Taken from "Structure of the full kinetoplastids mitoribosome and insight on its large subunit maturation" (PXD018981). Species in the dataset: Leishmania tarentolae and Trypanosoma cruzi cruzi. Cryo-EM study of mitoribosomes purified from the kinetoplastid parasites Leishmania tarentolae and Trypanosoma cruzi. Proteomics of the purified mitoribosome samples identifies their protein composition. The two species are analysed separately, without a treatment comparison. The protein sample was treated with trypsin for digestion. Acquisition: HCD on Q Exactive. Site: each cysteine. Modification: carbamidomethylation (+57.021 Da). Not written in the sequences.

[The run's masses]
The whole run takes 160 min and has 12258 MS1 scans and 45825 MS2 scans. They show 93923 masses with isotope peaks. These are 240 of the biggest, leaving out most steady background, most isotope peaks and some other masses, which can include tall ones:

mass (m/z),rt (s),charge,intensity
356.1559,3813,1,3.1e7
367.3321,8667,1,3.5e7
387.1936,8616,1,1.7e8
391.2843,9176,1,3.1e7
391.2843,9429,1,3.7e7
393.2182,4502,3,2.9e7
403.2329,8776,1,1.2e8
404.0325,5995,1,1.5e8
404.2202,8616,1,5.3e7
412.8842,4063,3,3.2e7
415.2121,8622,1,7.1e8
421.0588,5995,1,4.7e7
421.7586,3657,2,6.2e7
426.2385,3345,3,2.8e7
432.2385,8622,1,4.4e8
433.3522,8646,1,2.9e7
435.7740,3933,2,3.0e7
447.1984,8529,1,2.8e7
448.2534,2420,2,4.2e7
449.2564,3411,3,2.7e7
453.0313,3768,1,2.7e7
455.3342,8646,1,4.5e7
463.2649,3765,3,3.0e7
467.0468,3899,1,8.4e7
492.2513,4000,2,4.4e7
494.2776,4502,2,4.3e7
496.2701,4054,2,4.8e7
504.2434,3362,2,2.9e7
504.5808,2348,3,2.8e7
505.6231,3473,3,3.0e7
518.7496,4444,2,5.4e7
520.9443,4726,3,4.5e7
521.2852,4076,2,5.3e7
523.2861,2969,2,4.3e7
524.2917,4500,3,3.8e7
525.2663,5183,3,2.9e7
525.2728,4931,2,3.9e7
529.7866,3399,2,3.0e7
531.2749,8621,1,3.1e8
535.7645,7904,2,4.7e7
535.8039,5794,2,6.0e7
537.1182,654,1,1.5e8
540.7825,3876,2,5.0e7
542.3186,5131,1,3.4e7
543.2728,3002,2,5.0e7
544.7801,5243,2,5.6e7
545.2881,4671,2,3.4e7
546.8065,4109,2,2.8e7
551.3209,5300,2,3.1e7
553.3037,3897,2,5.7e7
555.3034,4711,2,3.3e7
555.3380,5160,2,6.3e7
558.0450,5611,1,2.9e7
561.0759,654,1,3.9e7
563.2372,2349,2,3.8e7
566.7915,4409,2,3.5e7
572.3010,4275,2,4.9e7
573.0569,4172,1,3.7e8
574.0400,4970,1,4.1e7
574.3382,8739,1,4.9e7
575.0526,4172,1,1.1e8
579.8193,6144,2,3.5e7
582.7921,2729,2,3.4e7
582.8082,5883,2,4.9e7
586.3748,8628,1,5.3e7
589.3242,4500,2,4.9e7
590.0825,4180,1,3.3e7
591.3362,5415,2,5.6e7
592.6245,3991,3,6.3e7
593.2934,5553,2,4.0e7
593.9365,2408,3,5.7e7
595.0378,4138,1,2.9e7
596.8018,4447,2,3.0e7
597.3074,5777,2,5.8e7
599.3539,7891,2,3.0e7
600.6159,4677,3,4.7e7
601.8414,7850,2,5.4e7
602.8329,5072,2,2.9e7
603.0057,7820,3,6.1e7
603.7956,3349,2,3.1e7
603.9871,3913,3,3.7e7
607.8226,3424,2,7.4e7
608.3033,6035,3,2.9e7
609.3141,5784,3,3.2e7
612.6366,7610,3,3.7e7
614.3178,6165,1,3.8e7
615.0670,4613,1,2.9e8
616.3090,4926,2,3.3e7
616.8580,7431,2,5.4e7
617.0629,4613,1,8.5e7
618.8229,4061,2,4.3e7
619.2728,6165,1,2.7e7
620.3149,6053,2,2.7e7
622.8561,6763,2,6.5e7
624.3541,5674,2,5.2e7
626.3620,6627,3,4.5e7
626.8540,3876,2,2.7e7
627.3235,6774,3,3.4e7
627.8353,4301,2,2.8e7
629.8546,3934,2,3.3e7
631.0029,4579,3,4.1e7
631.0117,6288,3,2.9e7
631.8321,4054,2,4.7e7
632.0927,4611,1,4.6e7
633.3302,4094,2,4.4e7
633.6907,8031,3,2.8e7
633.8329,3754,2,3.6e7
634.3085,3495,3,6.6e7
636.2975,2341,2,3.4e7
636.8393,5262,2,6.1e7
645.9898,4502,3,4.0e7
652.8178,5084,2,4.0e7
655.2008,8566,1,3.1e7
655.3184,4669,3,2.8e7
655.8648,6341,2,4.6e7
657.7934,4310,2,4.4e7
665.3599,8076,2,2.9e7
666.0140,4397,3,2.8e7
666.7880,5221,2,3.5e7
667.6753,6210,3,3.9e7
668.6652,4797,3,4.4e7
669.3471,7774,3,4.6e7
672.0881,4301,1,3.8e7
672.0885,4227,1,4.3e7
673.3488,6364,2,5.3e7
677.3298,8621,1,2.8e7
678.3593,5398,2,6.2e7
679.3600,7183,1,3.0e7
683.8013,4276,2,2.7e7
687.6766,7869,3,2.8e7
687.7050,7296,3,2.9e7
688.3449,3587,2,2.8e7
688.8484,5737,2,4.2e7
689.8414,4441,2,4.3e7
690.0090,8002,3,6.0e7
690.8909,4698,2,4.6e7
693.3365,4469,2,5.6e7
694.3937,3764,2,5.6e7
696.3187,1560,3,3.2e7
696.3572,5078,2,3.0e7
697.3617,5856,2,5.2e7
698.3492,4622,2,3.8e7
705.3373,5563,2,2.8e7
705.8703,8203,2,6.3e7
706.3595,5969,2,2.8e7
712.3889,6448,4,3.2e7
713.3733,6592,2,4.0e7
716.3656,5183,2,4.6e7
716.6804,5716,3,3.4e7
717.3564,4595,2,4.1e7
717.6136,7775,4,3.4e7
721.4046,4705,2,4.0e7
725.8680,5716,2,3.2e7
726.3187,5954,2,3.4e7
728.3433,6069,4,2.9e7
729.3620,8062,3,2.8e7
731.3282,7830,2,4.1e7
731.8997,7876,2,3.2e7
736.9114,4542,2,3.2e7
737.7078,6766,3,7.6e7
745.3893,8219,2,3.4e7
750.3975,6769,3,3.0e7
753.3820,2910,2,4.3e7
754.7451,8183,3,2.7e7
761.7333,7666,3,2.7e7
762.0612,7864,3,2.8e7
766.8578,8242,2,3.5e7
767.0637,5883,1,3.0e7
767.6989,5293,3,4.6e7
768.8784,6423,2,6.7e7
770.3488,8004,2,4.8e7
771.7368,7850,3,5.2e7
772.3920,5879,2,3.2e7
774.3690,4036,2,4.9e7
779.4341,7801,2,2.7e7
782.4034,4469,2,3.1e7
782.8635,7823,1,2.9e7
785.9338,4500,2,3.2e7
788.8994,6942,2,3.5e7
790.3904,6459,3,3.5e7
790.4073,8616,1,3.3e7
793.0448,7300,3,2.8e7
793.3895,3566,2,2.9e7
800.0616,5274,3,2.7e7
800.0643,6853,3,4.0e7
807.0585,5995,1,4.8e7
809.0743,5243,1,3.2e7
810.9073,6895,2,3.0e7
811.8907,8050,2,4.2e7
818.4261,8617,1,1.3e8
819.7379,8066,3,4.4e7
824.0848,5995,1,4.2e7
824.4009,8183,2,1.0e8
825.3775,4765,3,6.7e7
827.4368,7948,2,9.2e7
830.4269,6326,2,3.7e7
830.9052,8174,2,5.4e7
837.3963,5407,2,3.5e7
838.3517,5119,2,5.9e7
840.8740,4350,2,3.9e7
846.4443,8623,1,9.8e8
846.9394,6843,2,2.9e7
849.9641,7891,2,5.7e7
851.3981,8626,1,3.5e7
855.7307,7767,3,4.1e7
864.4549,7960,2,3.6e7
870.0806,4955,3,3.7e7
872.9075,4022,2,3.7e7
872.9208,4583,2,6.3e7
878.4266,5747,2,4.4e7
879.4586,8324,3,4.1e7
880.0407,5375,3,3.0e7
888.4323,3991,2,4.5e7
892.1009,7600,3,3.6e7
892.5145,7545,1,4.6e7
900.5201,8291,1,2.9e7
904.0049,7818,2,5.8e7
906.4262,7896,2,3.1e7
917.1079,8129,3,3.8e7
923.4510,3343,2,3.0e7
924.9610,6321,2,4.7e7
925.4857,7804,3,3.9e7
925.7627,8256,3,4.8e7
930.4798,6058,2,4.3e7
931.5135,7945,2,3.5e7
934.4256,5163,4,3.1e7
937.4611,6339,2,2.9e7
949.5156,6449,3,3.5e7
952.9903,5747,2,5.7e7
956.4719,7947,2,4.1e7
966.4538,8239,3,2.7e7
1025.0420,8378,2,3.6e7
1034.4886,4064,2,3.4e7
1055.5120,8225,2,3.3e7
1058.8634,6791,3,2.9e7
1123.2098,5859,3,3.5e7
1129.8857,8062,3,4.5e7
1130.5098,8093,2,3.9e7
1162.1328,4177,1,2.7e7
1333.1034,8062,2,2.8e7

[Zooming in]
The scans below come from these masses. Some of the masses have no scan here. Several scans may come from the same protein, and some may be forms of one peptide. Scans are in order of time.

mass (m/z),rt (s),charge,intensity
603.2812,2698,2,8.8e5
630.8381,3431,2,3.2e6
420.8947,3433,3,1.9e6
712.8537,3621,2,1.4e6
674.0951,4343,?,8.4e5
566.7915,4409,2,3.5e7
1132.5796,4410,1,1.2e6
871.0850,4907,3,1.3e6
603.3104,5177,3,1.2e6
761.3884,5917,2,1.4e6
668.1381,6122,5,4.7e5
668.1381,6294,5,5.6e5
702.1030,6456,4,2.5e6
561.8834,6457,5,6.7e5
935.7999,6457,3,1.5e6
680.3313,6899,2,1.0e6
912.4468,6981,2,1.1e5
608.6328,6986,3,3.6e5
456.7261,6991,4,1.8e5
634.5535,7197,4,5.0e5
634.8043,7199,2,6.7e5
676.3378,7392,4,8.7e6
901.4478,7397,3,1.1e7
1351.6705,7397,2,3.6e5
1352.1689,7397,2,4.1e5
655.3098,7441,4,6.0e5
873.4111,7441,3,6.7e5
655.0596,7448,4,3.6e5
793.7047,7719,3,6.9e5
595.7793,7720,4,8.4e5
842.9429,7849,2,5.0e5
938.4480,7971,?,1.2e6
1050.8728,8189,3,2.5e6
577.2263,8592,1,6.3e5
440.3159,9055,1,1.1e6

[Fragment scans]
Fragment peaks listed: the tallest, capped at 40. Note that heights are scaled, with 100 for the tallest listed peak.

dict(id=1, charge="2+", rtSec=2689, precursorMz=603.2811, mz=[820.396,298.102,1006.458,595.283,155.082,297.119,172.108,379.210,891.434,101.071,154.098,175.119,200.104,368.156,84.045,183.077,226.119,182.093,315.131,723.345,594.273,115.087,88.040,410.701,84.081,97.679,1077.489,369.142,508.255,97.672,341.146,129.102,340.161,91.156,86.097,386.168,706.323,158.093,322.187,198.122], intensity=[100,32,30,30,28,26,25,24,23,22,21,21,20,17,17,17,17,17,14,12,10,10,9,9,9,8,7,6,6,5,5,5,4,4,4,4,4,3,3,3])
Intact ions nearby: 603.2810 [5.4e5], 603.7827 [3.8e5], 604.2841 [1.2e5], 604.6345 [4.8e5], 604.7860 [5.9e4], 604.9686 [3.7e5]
Matched peaks:
175.119 y1+ +R
322.187 y2+ +F
379.210 y3+ +G
508.255 y4+ +E
595.283 y5+ +S
723.345 y6+ +Q
820.396 y7+ +P
410.701 y7++
891.434 y8+ +A
1006.458 y9+ +D
1077.489 y10+ +A
200.104 b2+ +QA
315.131 b3+ +D
386.168 b4+ +A
158.093 y1-NH3+
706.323 y6-NH3+
182.093 b2-H2O+
183.077 b2-NH3+
297.119 b3-H2O+
298.102 b3-NH3+
368.156 b4-H2O+
369.142 b4-NH3+
101.071 a1+
172.108 a2+
594.273 precursor-H2O++
198.122 int. PQ-CO
226.119 int. PQ
84.045 imm E-H2O
88.040 imm D
Candidate: QADAPQSEGFR, probability 0.99

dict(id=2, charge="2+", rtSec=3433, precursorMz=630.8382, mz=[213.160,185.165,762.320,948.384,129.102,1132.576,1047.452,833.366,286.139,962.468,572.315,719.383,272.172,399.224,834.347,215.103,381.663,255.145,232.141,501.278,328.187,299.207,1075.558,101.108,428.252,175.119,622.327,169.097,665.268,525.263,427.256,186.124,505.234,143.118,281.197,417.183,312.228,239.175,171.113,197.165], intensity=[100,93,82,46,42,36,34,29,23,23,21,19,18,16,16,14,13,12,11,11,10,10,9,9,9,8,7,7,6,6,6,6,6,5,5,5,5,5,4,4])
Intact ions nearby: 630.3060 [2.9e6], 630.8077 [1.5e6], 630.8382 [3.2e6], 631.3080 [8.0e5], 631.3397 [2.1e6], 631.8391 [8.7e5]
Matched peaks:
175.119 y1+ +R
272.172 y2+ +P
501.278 y4+ +TQ
572.315 y5+ +A
719.383 y6+ +F
962.468 y8+ +EN
1075.558 y9+ +L
1132.576 y10+ +G
186.124 b2+ +KG
299.207 b3+ +L
428.252 b4+ +E
255.145 y2-NH3+
169.097 b2-NH3+
281.197 b3-H2O+
525.263 b5-NH3+
101.108 a1+
622.327 precursor-NH3++
Candidate: KGLENFATQPR, probability 0.99
Probable co-eluting peptide: VLVDAPCSGEGR [z=2] - b2+ 213.160, y2+ 232.141, b3+ 312.228, b4+ 427.256, y5+ 505.234, y6+ 665.268, y7+ 762.320, y9+ 948.384, y10+ 1047.452

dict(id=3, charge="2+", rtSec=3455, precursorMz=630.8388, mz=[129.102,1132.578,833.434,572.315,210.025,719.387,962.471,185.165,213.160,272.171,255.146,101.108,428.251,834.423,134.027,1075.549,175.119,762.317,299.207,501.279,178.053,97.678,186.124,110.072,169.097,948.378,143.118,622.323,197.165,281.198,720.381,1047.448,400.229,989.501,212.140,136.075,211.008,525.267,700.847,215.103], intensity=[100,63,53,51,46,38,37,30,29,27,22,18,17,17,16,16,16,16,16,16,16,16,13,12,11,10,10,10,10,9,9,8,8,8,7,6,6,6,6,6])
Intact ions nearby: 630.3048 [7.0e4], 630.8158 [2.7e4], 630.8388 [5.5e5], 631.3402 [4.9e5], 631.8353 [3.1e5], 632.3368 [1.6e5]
The same precursor as scan 2 and at about the same time. The peaks in common include that scan's y1+, y2+, y4+, y5+, y6+, y8+, y9+ and y10+.
Matched peaks:
175.119 y1+ +R
272.171 y2+ +P
400.229 y3+ +Q
501.279 y4+ +T
572.315 y5+ +A
719.387 y6+ +F
833.434 y7+ +N
962.471 y8+ +E
1075.549 y9+ +L
1132.578 y10+ +G
186.124 b2+ +KG
299.207 b3+ +L
428.251 b4+ +E
989.501 b9+
255.146 y2-NH3+
169.097 b2-NH3+
281.198 b3-H2O+
525.267 b5-NH3+
101.108 a1+
622.323 precursor-NH3++
Candidate: KGLENFATQPR, probability 0.99

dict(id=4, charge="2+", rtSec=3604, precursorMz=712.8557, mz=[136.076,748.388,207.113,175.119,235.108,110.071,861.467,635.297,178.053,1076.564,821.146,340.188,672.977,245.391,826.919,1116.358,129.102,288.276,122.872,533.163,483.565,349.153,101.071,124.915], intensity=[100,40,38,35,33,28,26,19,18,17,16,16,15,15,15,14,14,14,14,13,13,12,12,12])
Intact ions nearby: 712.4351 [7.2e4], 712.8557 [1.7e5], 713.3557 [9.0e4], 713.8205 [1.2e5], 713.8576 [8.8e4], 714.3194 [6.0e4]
Matched peaks:
635.297 y6+
748.388 y7+ +L
861.467 y8+ +I
1076.564 y10+ +SQ
235.108 b2+ +YA
349.153 b3+ +N
129.102 y1-H2O+
207.113 a2+
101.071 imm Q
136.076 imm Y
Candidate: YANSQILNDGTTK, probability 0.90

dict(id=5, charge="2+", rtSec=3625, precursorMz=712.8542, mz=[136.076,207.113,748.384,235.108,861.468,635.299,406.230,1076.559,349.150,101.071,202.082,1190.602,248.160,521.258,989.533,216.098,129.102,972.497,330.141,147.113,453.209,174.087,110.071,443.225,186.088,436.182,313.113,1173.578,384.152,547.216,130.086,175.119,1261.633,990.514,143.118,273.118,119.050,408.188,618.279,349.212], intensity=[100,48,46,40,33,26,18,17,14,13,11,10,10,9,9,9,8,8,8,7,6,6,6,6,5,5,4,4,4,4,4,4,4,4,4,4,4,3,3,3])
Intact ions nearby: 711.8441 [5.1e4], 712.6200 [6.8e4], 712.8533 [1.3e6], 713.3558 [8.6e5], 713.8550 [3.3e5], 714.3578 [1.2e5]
The same precursor as scan 4 and at about the same time. Recurring here: scan 4's b2+, b3+, y6+, y7+, y8+ and y10+.
Matched peaks:
147.113 y1+ +K
248.160 y2+ +T
349.212 y3+ +T
406.230 y4+ +G
521.258 y5+ +D
635.299 y6+ +N
748.384 y7+ +L
861.468 y8+ +I
989.533 y9+ +Q
1076.559 y10+ +S
1190.602 y11+ +N
1261.633 y12+ +A
235.108 b2+ +YA
349.150 b3+ +N
436.182 b4+ +S
129.102 y1-H2O+
130.086 y1-NH3+
618.279 y6-NH3+
972.497 y9-NH3+
1173.578 y11-NH3+
547.216 b5-NH3+
207.113 a2+
408.188 a4+
174.087 int. NS-CO
186.088 int. AN
202.082 int. NS
216.098 int. SQ
273.118 int. ANS
330.141 int. NSQ
443.225 int. NSQI
101.071 imm Q
136.076 imm Y
Candidate: YANSQILNDGTTK, probability 0.99

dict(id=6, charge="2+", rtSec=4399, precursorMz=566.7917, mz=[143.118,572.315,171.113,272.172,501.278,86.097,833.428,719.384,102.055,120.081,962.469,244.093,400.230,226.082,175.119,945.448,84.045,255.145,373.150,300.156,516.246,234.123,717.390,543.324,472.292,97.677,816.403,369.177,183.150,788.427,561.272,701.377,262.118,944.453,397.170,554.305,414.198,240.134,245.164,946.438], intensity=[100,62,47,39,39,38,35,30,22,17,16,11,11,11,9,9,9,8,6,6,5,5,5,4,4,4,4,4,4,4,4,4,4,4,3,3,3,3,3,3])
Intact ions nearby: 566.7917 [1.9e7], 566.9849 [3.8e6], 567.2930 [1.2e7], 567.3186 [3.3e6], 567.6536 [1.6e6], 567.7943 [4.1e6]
Compared with scan 2, the neutral mass is about 128.09 Da lighter. Recurring here: scan 2's y1+, y2+, y4+, y5+, y6+ and y8+. Moved by the same mass: that scan's b3+ to 171.113 (b2+ here), b4+ to 300.156 (b3+ here).
Matched peaks:
175.119 y1+ +R
272.172 y2+ +P
400.230 y3+ +Q
501.278 y4+ +T
572.315 y5+ +A
719.384 y6+ +F
833.428 y7+ +N
962.469 y8+ +E
171.113 b2+ +GL
300.156 b3+ +E
414.198 b4+ +N
561.272 b5+ +F
255.145 y2-NH3+
554.305 y5-H2O+
701.377 y6-H2O+
816.403 y7-NH3+
944.453 y8-H2O+
945.448 y8-NH3+
397.170 b4-NH3+
143.118 a2+
226.082 int. EN-H2O
234.123 int. NF-CO
244.093 int. EN
262.118 int. NF
84.045 imm E-H2O
86.097 imm L/I
102.055 imm E
120.081 imm F
Candidate: GLENFATQPR, probability 0.99
Probable co-eluting peptide: EKLTGTAPIASSASPLR [z=3] - y4+ 472.292, y5+ 543.324, y7+ 717.390, y8+ 788.427

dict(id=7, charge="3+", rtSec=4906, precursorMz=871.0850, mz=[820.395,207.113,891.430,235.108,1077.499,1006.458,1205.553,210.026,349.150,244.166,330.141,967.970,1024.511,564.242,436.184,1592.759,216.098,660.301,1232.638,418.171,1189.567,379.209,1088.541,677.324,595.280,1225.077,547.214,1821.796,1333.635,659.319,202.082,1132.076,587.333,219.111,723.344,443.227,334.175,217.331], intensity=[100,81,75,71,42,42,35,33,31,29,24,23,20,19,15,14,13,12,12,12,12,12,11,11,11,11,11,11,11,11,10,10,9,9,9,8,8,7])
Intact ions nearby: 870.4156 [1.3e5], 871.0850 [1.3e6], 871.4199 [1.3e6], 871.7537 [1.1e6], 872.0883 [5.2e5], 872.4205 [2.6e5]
Against scan 5, this peptide measures about 1186.54 Da heavier. Shared peaks include that scan's b2+, b3+ and b4+. Shifted by that mass: that scan's y1+ to 1333.635 (y12+ here), y4+ to 1592.759 (y15+ here).
Matched peaks:
379.209 y3+ +GFR
595.280 y5+ +SE
723.344 y6+ +Q
820.395 y7+ +P
891.430 y8+ +A
1006.458 y9+ +D
1077.499 y10+ +A
1205.553 y11+ +Q
1333.635 y12+ +K
1592.759 y15+ +GTT
967.970 y18++ +LND
1024.511 y19++ +I
1088.541 y20++ +Q
235.108 b2+ +YA
349.150 b3+ +N
436.184 b4+ +S
564.242 b5+ +Q
677.324 b6+ +I
418.171 b4-H2O+
547.214 b5-NH3+
659.319 b6-H2O+
660.301 b6-NH3+
207.113 a2+
202.082 int. NS
216.098 int. SQ
330.141 int. NSQ
443.227 int. NSQI
Candidate: YANSQILNDGTTKQADAPQSEGFR, probability 0.99

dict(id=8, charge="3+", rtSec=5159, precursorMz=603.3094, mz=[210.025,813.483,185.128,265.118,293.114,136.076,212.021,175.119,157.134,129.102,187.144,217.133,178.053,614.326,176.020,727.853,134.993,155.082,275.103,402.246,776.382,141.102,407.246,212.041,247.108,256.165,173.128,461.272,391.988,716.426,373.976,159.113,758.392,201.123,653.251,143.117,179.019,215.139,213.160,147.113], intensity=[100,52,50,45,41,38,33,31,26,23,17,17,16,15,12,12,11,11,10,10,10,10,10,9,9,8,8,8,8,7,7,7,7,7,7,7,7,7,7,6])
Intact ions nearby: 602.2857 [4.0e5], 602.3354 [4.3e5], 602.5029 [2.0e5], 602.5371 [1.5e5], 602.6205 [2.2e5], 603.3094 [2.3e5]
Matched peaks:
175.119 y1+ +R
758.392 y6+
727.853 y12++
776.382 y13++ +P
185.128 b2+ +IA
256.165 b3+ +A
157.134 a2+
136.076 imm Y
Candidate: IAAPFGETYVPSNRER as its M+1 isotope, probability 0.75

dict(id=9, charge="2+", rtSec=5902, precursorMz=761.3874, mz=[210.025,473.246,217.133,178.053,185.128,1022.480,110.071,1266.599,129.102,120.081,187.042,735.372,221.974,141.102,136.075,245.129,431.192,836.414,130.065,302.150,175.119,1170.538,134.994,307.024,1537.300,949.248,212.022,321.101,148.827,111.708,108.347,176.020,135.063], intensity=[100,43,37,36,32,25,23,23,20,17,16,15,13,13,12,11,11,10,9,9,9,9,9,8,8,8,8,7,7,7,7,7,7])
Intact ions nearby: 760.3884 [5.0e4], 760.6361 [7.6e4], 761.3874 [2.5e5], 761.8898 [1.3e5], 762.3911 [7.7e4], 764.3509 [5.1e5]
Matched peaks:
175.119 y1+ +R
473.246 y4+ +PSN
735.372 y6+ +YV
836.414 y7+ +T
1022.480 y9+ +GE
1266.599 y11+ +PF
185.128 b2+ +IA
302.150 int. PFG
431.192 int. PFGE
120.081 imm F
136.075 imm Y
Candidate: IAAPFGETYVPSNR, probability 0.99

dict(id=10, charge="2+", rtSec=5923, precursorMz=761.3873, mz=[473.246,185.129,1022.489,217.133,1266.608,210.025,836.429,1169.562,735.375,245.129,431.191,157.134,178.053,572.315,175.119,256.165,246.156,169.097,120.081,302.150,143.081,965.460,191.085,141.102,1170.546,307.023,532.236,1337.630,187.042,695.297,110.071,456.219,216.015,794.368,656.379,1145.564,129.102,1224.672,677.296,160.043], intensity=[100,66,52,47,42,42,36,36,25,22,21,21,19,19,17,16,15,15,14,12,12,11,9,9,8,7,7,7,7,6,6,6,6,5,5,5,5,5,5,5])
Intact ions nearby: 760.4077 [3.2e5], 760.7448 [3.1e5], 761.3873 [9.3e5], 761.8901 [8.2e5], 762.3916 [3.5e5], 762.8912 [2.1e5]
Same precursor as scan 9 and at about the same time. Shared peaks include that scan's b2+, y1+, y4+, y6+, y7+, y9+ and y11+.
Matched peaks:
175.119 y1+ +R
473.246 y4+ +PSN
572.315 y5+ +V
735.375 y6+ +Y
836.429 y7+ +T
965.460 y8+ +E
1022.489 y9+ +G
1169.562 y10+ +F
1266.608 y11+ +P
185.129 b2+ +IA
256.165 b3+ +A
456.219 y4-NH3+
157.134 a2+
141.102 int. AP-CO
143.081 int. AA
169.097 int. AP
217.133 int. PF-CO
245.129 int. PF
302.150 int. PFG
431.191 int. PFGE
532.236 int. PFGET
120.081 imm F
Candidate: IAAPFGETYVPSNR, probability 0.99

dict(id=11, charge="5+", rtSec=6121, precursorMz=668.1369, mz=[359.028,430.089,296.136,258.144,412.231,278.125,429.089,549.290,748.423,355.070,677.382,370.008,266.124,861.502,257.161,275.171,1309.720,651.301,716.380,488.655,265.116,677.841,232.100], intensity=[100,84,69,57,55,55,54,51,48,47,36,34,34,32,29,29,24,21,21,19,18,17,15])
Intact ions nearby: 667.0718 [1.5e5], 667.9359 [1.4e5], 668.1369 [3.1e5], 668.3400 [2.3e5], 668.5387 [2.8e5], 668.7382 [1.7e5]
Matched peaks:
275.171 y2+ +QK
412.231 y3+ +H
549.290 y4+ +H
677.382 y5+ +K
748.423 y6+ +A
861.502 y7+ +L
296.136 b3+ +SAH
257.161 y2-H2O+
258.144 y2-NH3+
278.125 b3-H2O+
266.124 int. HQ
Candidate: SAHYVRPPTDRDFPATIEEYELAKHHQK as its M+1 isotope, probability 0.90

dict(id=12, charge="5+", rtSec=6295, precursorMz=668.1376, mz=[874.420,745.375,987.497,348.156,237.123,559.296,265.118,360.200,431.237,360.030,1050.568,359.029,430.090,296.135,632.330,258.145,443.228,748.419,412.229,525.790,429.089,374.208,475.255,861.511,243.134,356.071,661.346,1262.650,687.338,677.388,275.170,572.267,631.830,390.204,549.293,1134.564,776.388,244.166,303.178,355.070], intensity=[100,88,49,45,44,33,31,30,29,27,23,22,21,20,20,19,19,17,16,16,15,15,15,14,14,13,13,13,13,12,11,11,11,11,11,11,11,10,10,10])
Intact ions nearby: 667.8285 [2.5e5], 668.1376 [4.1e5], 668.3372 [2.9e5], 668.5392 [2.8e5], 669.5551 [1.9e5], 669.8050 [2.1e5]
Matched peaks:
275.170 y2+ +QK
412.229 y3+ +H
549.293 y4+ +H
677.388 y5+ +K
748.419 y6+ +A
861.511 y7+ +L
776.388 y19+++
296.135 b3+ +SAH
258.145 y2-NH3+
1262.650 b11-H2O+
631.830 b11-H2O++
632.330 b11-H2O++ isotope
Candidate: SAHYVRPPTDRDFPATIEEYELAKHHQK as its M+1 isotope, probability 0.90

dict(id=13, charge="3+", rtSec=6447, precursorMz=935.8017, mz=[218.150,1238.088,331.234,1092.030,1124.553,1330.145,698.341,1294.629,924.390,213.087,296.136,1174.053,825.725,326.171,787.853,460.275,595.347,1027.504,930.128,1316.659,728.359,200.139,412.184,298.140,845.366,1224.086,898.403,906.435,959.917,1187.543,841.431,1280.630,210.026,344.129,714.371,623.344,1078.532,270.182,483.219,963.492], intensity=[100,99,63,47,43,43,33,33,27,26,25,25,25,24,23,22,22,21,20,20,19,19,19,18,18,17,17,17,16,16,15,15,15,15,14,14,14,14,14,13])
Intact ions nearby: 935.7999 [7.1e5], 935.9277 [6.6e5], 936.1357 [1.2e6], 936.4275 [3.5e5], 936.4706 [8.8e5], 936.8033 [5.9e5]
Matched peaks:
218.150 y2+ +AK
331.234 y3+ +L
460.275 y4+ +E
623.344 y5+ +Y
841.431 y14++
296.136 b3+ +SAH
714.371 b6+ +YVR
1124.553 b10+
698.341 b12++ +RD
906.435 b16++
1027.504 b18++ +IE
1092.030 b19++ +E
1238.088 b21++ +YE
1294.629 b22++ +L
1330.145 b23++ +A
200.139 y2-H2O+
1078.532 y9-NH3+
930.128 precursor-NH3+++
Candidate: SAHYVRPPTDRDFPATIEEYELAK, probability 0.99

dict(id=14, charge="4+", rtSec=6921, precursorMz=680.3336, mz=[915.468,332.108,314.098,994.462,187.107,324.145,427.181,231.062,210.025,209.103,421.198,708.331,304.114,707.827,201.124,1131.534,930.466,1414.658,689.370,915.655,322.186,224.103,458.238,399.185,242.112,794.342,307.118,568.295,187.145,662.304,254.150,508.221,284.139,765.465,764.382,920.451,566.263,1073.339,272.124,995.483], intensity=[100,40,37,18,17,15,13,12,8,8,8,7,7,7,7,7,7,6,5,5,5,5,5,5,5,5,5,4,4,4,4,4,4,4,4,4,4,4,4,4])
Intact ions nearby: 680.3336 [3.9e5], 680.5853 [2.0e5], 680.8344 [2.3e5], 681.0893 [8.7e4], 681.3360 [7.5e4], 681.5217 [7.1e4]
Matched peaks:
508.221 y4+
794.342 y7+ +NTA
994.462 y9+ +SL
1131.534 y10+ +H
566.263 y10++
1414.658 y12+ +PW
707.827 y12++
764.382 y13++ +L
324.145 b2+ +WH
920.451 b8+
930.466 y9-CH4SO+
662.304 b5-NH3+
708.331 y12++ isotope
Candidate: WHLNQPGSATVLPWHSLNTADM(ox)AR, probability 0.90

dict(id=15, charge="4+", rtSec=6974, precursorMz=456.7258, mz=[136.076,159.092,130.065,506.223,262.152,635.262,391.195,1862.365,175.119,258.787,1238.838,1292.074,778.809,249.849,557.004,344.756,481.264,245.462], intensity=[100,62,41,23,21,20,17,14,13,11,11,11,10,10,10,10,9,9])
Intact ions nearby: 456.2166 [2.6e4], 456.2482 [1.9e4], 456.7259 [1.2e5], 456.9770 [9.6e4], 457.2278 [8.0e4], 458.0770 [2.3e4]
Matched peaks:
175.119 y1+ +R
262.152 y2+ +S
391.195 y3+ +E
506.223 y4+ +D
635.262 y5+ +E
136.076 imm Y
159.092 imm W
Candidate: KRGWLAQWYEDESR, probability 0.90

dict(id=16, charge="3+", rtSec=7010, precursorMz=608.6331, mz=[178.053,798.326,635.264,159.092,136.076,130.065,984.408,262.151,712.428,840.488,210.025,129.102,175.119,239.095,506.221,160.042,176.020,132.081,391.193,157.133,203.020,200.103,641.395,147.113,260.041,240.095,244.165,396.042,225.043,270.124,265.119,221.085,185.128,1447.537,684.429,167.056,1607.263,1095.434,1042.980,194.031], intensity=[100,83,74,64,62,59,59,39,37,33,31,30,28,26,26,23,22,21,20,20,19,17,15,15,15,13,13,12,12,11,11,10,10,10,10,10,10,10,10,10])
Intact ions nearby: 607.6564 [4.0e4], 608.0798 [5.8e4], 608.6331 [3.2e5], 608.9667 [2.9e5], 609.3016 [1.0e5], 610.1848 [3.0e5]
The same neutral mass as scan 15, in a different charge state. Recurring here: scan 15's y1+, y2+, y3+, y4+ and y5+.
Matched peaks:
175.119 y1+ +R
262.151 y2+ +S
391.193 y3+ +E
506.221 y4+ +D
635.264 y5+ +E
798.326 y6+ +Y
984.408 y7+ +W
641.395 b5+
712.428 b6+ +A
840.488 b7+ +Q
1095.434 y8-NH3+
684.429 a6+
157.133 int. LA-CO
185.128 int. LA
200.103 int. AQ
136.076 imm Y
159.092 imm W
Candidate: KRGWLAQWYEDESR, probability 0.99

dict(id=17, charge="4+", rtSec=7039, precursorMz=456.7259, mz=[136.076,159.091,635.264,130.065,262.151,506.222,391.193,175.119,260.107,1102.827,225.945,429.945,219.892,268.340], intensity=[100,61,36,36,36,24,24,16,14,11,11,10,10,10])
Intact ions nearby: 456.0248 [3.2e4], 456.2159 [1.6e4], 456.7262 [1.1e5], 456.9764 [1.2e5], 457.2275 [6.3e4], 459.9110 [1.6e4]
The same precursor as scan 15. Shared peaks include scan 15's y1+, y2+, y3+, y4+ and y5+.
Matched peaks:
175.119 y1+ +R
262.151 y2+ +S
391.193 y3+ +E
506.222 y4+ +D
635.264 y5+ +E
136.076 imm Y
159.091 imm W
Candidate: KRGWLAQWYEDESR, probability 0.90

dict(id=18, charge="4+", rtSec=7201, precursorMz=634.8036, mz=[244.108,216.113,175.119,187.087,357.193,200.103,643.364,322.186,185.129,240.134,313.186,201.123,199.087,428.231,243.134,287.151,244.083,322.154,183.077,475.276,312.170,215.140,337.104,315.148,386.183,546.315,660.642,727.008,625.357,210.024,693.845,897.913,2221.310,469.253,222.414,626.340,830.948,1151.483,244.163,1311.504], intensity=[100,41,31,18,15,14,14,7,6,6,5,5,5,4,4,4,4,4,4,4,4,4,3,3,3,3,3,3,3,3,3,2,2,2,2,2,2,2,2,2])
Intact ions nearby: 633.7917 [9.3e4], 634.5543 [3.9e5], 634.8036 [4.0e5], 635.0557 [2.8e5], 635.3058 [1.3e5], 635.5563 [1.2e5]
Matched peaks:
175.119 y1+ +R
475.276 y4+ +SGR
546.315 y5+ +A
643.364 y6+ +P
322.186 y6++
660.642 y16+++
727.008 y18+++ +AQ
244.108 b2+ +GW
357.193 b3+ +L
428.231 b4+ +A
625.357 y6-H2O+
626.340 y6-NH3+
216.113 a2+
185.129 int. LA
200.103 int. AQ
287.151 int. QW-CO
313.186 int. LAQ
315.148 int. QW
386.183 int. AQW
469.253 int. PASGR
Candidate: GWLAQWYEDESRYAHPASGRR as its M+1 isotope, probability 0.90

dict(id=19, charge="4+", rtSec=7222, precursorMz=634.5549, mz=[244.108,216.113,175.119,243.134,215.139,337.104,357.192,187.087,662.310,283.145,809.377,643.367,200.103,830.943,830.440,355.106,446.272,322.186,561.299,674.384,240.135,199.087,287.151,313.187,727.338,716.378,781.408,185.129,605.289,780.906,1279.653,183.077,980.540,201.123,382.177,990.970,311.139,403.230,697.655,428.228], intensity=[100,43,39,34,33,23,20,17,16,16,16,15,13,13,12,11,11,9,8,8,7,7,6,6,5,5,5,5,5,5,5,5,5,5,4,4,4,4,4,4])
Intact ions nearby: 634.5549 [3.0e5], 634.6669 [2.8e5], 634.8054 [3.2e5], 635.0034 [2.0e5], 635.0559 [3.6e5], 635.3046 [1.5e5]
Matched peaks:
175.119 y1+ +R
643.367 y6+
322.186 y6++
244.108 b2+ +GW
357.192 b3+ +L
428.228 b4+ +A
216.113 a2+
185.129 int. LA
200.103 int. AQ
313.187 int. LAQ
Candidate: GWLAQWYEDESRYAHPASGRR, probability 0.90

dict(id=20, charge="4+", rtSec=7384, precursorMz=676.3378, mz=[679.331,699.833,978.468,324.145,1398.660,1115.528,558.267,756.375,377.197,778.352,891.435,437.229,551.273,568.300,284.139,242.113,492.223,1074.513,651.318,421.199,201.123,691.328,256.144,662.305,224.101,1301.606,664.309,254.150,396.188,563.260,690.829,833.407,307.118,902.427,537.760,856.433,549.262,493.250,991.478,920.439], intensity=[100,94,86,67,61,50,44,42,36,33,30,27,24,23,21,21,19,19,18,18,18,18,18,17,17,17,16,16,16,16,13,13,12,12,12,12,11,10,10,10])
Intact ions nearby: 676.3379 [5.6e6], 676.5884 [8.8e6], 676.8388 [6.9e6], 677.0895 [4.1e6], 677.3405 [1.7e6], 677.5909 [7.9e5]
Against scan 14, the neutral mass is about 15.98 Da lighter. Recurring here: that scan's b2+ and b8+. Moved by the same mass, divided by the ion's charge: scan 14's y7+ to 778.352, y9+ to 978.468, y10+ to 1115.528, y10++ to 558.267, y12+ to 1398.660.
Matched peaks:
377.197 y3+ +MAR
492.223 y4+ +D
563.260 y5+ +A
664.309 y6+ +T
778.352 y7+ +N
891.435 y8+ +L
978.468 y9+ +S
1115.528 y10+ +H
558.267 y10++
1301.606 y11+ +W
1398.660 y12+ +P
699.833 y12++
756.375 y13++ +L
856.433 y15++ +TV
324.145 b2+ +WH
437.229 b3+ +L
551.273 b4+ +N
679.331 b5+ +Q
833.407 b7+ +PG
920.439 b8+ +S
991.478 b9+ +A
549.262 y10-H2O++
690.829 y12-H2O++
662.305 b5-NH3+
902.427 b8-H2O+
1074.513 b10-H2O+
537.760 b10-H2O++
201.123 int. TV
224.101 int. PGS-H2O
242.113 int. PGS
256.144 int. PW-CO
284.139 int. PW
421.199 int. PWH
493.250 int. HLNQ
691.328 y12-H2O++ isotope
Candidate: WHLNQPGSATVLPWHSLNTADMAR, probability 0.99

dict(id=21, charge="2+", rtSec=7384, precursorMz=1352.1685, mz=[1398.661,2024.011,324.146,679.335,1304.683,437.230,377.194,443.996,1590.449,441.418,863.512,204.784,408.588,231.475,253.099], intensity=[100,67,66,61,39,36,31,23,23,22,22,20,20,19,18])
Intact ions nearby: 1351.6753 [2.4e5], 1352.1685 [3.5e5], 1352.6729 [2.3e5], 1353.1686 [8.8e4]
Matched peaks:
377.194 y3+ +MAR
1398.661 y12+
2024.011 y19+
324.146 b2+ +WH
437.230 b3+ +L
679.335 b5+ +NQ
1304.683 b12+
Candidate: WHLNQPGSATVLPWHSLNTADMAR as its M+1 isotope, probability 0.60

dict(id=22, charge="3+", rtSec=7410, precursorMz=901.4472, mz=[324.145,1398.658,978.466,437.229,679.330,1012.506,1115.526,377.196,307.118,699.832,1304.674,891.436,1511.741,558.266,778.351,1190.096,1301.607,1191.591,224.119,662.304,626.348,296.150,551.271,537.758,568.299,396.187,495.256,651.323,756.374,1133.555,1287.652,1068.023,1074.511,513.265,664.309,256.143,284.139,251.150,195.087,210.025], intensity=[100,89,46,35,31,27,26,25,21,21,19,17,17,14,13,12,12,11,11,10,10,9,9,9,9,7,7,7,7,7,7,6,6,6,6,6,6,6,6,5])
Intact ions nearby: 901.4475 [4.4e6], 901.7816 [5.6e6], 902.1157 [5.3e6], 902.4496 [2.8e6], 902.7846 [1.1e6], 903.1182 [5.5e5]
The same neutral mass as scan 20, at another charge and at about the same time. The peaks in common include scan 20's y8+, y9+, y10+, y10++, y11+, y12+, y12++ and y13++.
Matched peaks:
377.196 y3+ +MAR
664.309 y6+ +TAD
778.351 y7+ +N
891.436 y8+ +L
978.466 y9+ +S
1115.526 y10+ +H
558.266 y10++
1301.607 y11+ +W
1398.658 y12+ +P
699.832 y12++
1511.741 y13+ +L
756.374 y13++
1012.506 y19++
1133.555 y21++ +NQ
1190.096 y22++ +L
324.145 b2+ +WH
437.229 b3+ +L
551.271 b4+ +N
679.330 b5+ +Q
1191.591 b11+
1304.674 b12+ +L
1068.023 y20-NH3++
662.304 b5-NH3+
1074.511 b10-H2O+
537.758 b10-H2O++
1287.652 b12-NH3+
296.150 a2+
251.150 int. HL
256.143 int. PW-CO
284.139 int. PW
513.265 int. PGSATV
Candidate: WHLNQPGSATVLPWHSLNTADMAR, probability 0.99

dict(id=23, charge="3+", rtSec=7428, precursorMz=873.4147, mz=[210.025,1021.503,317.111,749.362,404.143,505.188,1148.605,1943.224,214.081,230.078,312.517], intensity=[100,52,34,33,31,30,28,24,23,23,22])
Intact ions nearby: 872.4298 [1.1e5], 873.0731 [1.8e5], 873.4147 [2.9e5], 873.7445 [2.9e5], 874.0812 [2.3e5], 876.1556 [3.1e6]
Matched peaks:
1148.605 y9+
749.362 y12++ +PHD
1021.503 y17++
404.143 b5+
505.188 b6+ +T
214.081 b3-H2O+
230.078 int. GGD
317.111 int. SGGD
Candidate: SSGGDTAAMQLTPHDVPFLDDMRR as its M+1 isotope, probability 0.60

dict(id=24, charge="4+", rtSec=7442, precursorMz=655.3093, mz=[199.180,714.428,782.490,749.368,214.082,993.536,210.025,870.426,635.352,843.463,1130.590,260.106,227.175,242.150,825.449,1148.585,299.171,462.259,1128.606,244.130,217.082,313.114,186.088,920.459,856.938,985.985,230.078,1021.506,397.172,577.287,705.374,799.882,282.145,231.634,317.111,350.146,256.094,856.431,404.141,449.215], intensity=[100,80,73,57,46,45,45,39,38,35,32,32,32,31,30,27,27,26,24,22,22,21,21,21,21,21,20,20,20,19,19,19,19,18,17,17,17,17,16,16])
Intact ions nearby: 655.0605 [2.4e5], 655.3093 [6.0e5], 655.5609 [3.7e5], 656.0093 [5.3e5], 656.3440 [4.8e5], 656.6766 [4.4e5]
Matched peaks:
462.259 y3+ +MRR
231.634 y3++
577.287 y4+ +D
1148.585 y9+
749.368 y12++ +PHD
799.882 y13++ +T
856.431 y14++ +L
920.459 y15++ +Q
985.985 y16++ +M
1021.506 y17++ +A
404.141 b5+
214.082 b3-H2O+
230.078 int. GGD
244.130 int. TAA
317.111 int. SGGD
350.146 int. PHD
449.215 int. PHDV
856.938 y14++ isotope
Candidate: SSGGDTAAMQLTPHDVPFLDDMRR as its M+1 isotope, probability 0.90

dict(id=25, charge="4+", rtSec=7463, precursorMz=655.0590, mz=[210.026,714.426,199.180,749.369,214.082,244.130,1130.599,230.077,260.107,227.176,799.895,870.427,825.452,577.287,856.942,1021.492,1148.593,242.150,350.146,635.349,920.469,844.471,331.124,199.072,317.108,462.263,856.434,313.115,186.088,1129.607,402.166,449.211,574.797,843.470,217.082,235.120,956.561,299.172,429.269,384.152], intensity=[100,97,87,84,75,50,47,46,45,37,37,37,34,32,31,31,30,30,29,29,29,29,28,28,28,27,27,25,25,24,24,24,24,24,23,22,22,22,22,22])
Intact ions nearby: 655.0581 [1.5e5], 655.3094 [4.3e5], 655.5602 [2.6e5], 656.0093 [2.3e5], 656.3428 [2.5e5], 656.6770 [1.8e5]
Matched peaks:
462.263 y3+ +MRR
577.287 y4+ +D
1148.593 y9+
574.797 y9++
749.369 y12++ +PHD
799.895 y13++ +T
856.434 y14++ +L
920.469 y15++ +Q
1021.492 y17++ +AM
1130.599 y9-H2O+
214.082 b3-H2O+
230.077 int. GGD
244.130 int. TAA
317.108 int. SGGD
331.124 int. GGDT
350.146 int. PHD
856.942 y14++ isotope
Candidate: SSGGDTAAMQLTPHDVPFLDDMRR, probability 0.90

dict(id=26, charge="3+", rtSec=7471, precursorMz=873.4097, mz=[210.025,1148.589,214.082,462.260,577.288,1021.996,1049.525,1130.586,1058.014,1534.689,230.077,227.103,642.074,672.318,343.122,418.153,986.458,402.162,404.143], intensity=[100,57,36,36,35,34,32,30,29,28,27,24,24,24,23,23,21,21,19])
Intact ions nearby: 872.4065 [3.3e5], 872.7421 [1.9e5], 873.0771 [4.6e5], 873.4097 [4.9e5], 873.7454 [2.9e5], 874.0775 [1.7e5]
Matched peaks:
462.260 y3+ +MRR
577.288 y4+ +D
1049.525 y8+
1148.589 y9+ +V
404.143 b5+
1130.586 y9-H2O+
214.082 b3-H2O+
230.077 int. GGD
Candidate: SSGGDTAAMQLTPHDVPFLDDMRR as its M+1 isotope, probability 0.45; or SSGGDTAAMQ(deam)LTPHDVPFLDDMRR, probability 0.10

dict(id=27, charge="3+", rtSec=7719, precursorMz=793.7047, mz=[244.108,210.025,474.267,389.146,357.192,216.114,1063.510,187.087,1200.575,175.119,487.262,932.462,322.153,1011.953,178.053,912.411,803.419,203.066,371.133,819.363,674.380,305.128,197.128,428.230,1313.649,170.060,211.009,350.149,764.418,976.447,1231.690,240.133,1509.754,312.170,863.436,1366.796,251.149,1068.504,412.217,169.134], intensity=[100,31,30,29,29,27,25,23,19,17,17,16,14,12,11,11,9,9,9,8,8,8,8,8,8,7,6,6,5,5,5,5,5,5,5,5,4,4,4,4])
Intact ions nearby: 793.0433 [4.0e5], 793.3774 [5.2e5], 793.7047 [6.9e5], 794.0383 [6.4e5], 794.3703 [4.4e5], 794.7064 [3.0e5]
Compared with scan 19, the neutral mass is about 156.10 Da lighter. Recurring here: that scan's b2+, b3+, b4+ and y1+. Shifted by that mass: that scan's y6+ to 487.262 (y5+ here).
Matched peaks:
175.119 y1+ +R
487.262 y5+
819.363 y14++
912.411 y15++ +W
976.447 y16++ +Q
1011.953 y17++ +A
1068.504 y18++ +L
244.108 b2+ +GW
357.192 b3+ +L
428.230 b4+ +A
216.114 a2+
322.153 int. WY-CO
350.149 int. WY
Candidate: GWLAQWYEDESRYAHPASGR, probability 0.90
Probable co-eluting peptide: SDWYTGASPVLHMEESIPTTR [z=3] - b2+ 203.066, b3+ 389.146, y4+ 474.267, y6+ 674.380, y8+ 932.462, y9+ 1063.510, y10+ 1200.575, y11+ 1313.649

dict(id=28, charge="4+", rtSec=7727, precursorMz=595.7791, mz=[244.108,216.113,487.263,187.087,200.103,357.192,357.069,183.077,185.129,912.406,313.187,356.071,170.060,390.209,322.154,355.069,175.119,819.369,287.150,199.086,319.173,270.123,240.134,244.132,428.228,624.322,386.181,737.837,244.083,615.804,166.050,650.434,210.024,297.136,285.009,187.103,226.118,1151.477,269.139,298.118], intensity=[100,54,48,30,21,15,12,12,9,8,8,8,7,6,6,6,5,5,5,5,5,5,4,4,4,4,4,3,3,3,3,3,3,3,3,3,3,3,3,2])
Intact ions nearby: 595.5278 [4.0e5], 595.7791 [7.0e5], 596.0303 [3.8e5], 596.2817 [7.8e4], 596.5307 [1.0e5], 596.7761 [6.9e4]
Matched peaks:
175.119 y1+ +R
319.173 y3+ +SG
390.209 y4+ +A
487.263 y5+ +P
244.132 y5++
624.322 y6+ +H
615.804 y11++
737.837 y13++ +ED
819.369 y14++ +Y
912.406 y15++ +W
244.108 b2+ +GW
357.192 b3+ +L
428.228 b4+ +A
216.113 a2+
185.129 int. LA
200.103 int. AQ
313.187 int. LAQ
386.181 int. AQW
Candidate: GWLAQWYEDESRYAHPASGR as its M+1 isotope, probability 0.99

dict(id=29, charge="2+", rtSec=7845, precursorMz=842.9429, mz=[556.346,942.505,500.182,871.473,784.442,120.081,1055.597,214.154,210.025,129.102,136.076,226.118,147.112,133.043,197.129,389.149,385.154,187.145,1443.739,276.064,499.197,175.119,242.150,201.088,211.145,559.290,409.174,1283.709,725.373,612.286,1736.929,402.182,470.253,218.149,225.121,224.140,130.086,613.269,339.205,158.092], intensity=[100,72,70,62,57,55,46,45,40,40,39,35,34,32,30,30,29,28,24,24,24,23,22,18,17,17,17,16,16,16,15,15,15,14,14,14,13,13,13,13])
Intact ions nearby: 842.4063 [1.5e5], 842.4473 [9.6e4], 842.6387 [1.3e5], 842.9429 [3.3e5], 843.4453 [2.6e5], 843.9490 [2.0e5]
Matched peaks:
147.112 y1+ +K
218.149 y2+ +A
556.346 y5+ +PQL
784.442 y7+ +PM
871.473 y8+ +S
942.505 y9+ +A
1055.597 y10+ +L
1283.709 y12+ +DL
1443.739 y13+ +C
242.150 b2+ +QL
402.182 b3+ +C
129.102 y1-H2O+
130.086 y1-NH3+
224.140 b2-H2O+
225.121 b2-NH3+
385.154 b3-NH3+
499.197 b4-H2O+
500.182 b4-NH3+
612.286 b5-H2O+
613.269 b5-NH3+
725.373 b6-H2O+
214.154 a2+
226.118 int. PQ
276.064 int. CD
339.205 int. PQL
389.149 int. LCD
133.043 imm C(cam)
Candidate: QLCDLLASPMPQLAK, probability 0.99

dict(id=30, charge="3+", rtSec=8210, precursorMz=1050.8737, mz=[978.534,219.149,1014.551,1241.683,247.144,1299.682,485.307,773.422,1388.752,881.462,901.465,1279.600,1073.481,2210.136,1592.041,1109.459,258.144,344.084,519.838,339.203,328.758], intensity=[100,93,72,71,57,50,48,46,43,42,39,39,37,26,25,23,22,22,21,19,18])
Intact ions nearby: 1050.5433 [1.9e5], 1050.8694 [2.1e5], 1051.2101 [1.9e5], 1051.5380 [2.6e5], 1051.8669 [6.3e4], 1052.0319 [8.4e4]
Matched peaks: none
Candidate: unidentified

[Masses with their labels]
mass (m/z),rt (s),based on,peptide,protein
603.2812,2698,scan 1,QADAPQSEGFR,Kinetoplast ribosomal PPR-repeat containing protein 3 (A0A640KF90)
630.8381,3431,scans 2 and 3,KGLENFATQPR,Large ribosomal subunit protein uL15/eL18 domain-containing protein (A0A640KE63)
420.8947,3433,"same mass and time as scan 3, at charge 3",KGLENFATQPR,Large ribosomal subunit protein uL15/eL18 domain-containing protein (A0A640KE63)
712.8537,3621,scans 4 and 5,YANSQILNDGTTK,Kinetoplast ribosomal PPR-repeat containing protein 3 (A0A640KF90)
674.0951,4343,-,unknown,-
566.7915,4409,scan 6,GLENFATQPR,Large ribosomal subunit protein uL15/eL18 domain-containing protein (A0A640KE63)
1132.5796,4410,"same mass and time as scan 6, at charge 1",GLENFATQPR,Large ribosomal subunit protein uL15/eL18 domain-containing protein (A0A640KE63)
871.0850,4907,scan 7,YANSQILNDGTTKQADAPQSEGFR,Kinetoplast ribosomal PPR-repeat containing protein 3 (A0A640KF90)
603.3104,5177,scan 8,IAAPFGETYVPSNRER as its M+1 isotope (uncertain),"Kinetoplast ribosomal PPR-repeat containing protein 3 (A0A640KF90), if the peptide is right"
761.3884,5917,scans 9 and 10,IAAPFGETYVPSNR,Kinetoplast ribosomal PPR-repeat containing protein 3 (A0A640KF90)
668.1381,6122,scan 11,SAHYVRPPTDRDFPATIEEYELAKHHQK as its M+1 isotope,Large ribosomal subunit protein uL15/eL18 domain-containing protein (A0A640KE63)
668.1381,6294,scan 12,SAHYVRPPTDRDFPATIEEYELAKHHQK as its M+1 isotope,Large ribosomal subunit protein uL15/eL18 domain-containing protein (A0A640KE63)
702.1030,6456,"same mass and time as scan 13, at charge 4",SAHYVRPPTDRDFPATIEEYELAK,Large ribosomal subunit protein uL15/eL18 domain-containing protein (A0A640KE63)
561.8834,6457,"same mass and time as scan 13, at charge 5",SAHYVRPPTDRDFPATIEEYELAK,Large ribosomal subunit protein uL15/eL18 domain-containing protein (A0A640KE63)
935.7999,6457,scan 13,SAHYVRPPTDRDFPATIEEYELAK,Large ribosomal subunit protein uL15/eL18 domain-containing protein (A0A640KE63)
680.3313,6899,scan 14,WHLNQPGSATVLPWHSLNTADM(ox)AR,Large ribosomal subunit protein uL15/eL18 domain-containing protein (A0A640KE63)
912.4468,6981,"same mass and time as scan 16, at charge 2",KRGWLAQWYEDESR,Large ribosomal subunit protein uL15/eL18 domain-containing protein (A0A640KE63)
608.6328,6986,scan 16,KRGWLAQWYEDESR,Large ribosomal subunit protein uL15/eL18 domain-containing protein (A0A640KE63)
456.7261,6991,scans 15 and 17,KRGWLAQWYEDESR,Large ribosomal subunit protein uL15/eL18 domain-containing protein (A0A640KE63)
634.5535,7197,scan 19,GWLAQWYEDESRYAHPASGRR,Large ribosomal subunit protein uL15/eL18 domain-containing protein (A0A640KE63)
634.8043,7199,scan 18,GWLAQWYEDESRYAHPASGRR as its M+1 isotope,Large ribosomal subunit protein uL15/eL18 domain-containing protein (A0A640KE63)
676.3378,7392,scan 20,WHLNQPGSATVLPWHSLNTADMAR,Large ribosomal subunit protein uL15/eL18 domain-containing protein (A0A640KE63)
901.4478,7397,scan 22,WHLNQPGSATVLPWHSLNTADMAR,Large ribosomal subunit protein uL15/eL18 domain-containing protein (A0A640KE63)
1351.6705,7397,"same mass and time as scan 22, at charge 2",WHLNQPGSATVLPWHSLNTADMAR,Large ribosomal subunit protein uL15/eL18 domain-containing protein (A0A640KE63)
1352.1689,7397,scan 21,WHLNQPGSATVLPWHSLNTADMAR as its M+1 isotope (uncertain),"Large ribosomal subunit protein uL15/eL18 domain-containing protein (A0A640KE63), if the peptide is right"
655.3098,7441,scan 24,SSGGDTAAMQLTPHDVPFLDDMRR as its M+1 isotope,Kinetoplast ribosomal PPR-repeat containing protein 3 (A0A640KF90)
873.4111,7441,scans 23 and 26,SSGGDTAAMQLTPHDVPFLDDMRR as its M+1 isotope (uncertain),"Kinetoplast ribosomal PPR-repeat containing protein 3 (A0A640KF90), if the peptide is right"
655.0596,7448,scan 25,SSGGDTAAMQLTPHDVPFLDDMRR,Kinetoplast ribosomal PPR-repeat containing protein 3 (A0A640KF90)
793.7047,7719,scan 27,GWLAQWYEDESRYAHPASGR,Large ribosomal subunit protein uL15/eL18 domain-containing protein (A0A640KE63)
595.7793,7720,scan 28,GWLAQWYEDESRYAHPASGR as its M+1 isotope,Large ribosomal subunit protein uL15/eL18 domain-containing protein (A0A640KE63)
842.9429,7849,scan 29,QLCDLLASPMPQLAK,Kinetoplast ribosomal PPR-repeat containing protein 3 (A0A640KF90)
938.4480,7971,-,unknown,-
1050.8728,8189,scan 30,unknown,-
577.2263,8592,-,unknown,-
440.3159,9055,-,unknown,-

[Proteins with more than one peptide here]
- Scans 1, 4, 5, 7, 9, 10, 24, 25 and 29: 6 peptides of Kinetoplast ribosomal PPR-repeat containing protein 3 (LtaPh_2005300, A0A640KF90). These scans cover residues 75-98, 164-177, 215-229 and 290-313 of its 552 residues. Scans 8, 23 and 26 may belong here too.
- Scans 2, 3, 6, 11, 12, 13, 14, 15, 16, 17, 18, 19, 20, 22, 27 and 28: 8 peptides of Large ribosomal subunit protein uL15/eL18 domain-containing protein (LtaPh_1600200, A0A640KE63). These scans cover residues 333-418 of its 424 residues. Scan 21 may belong here too.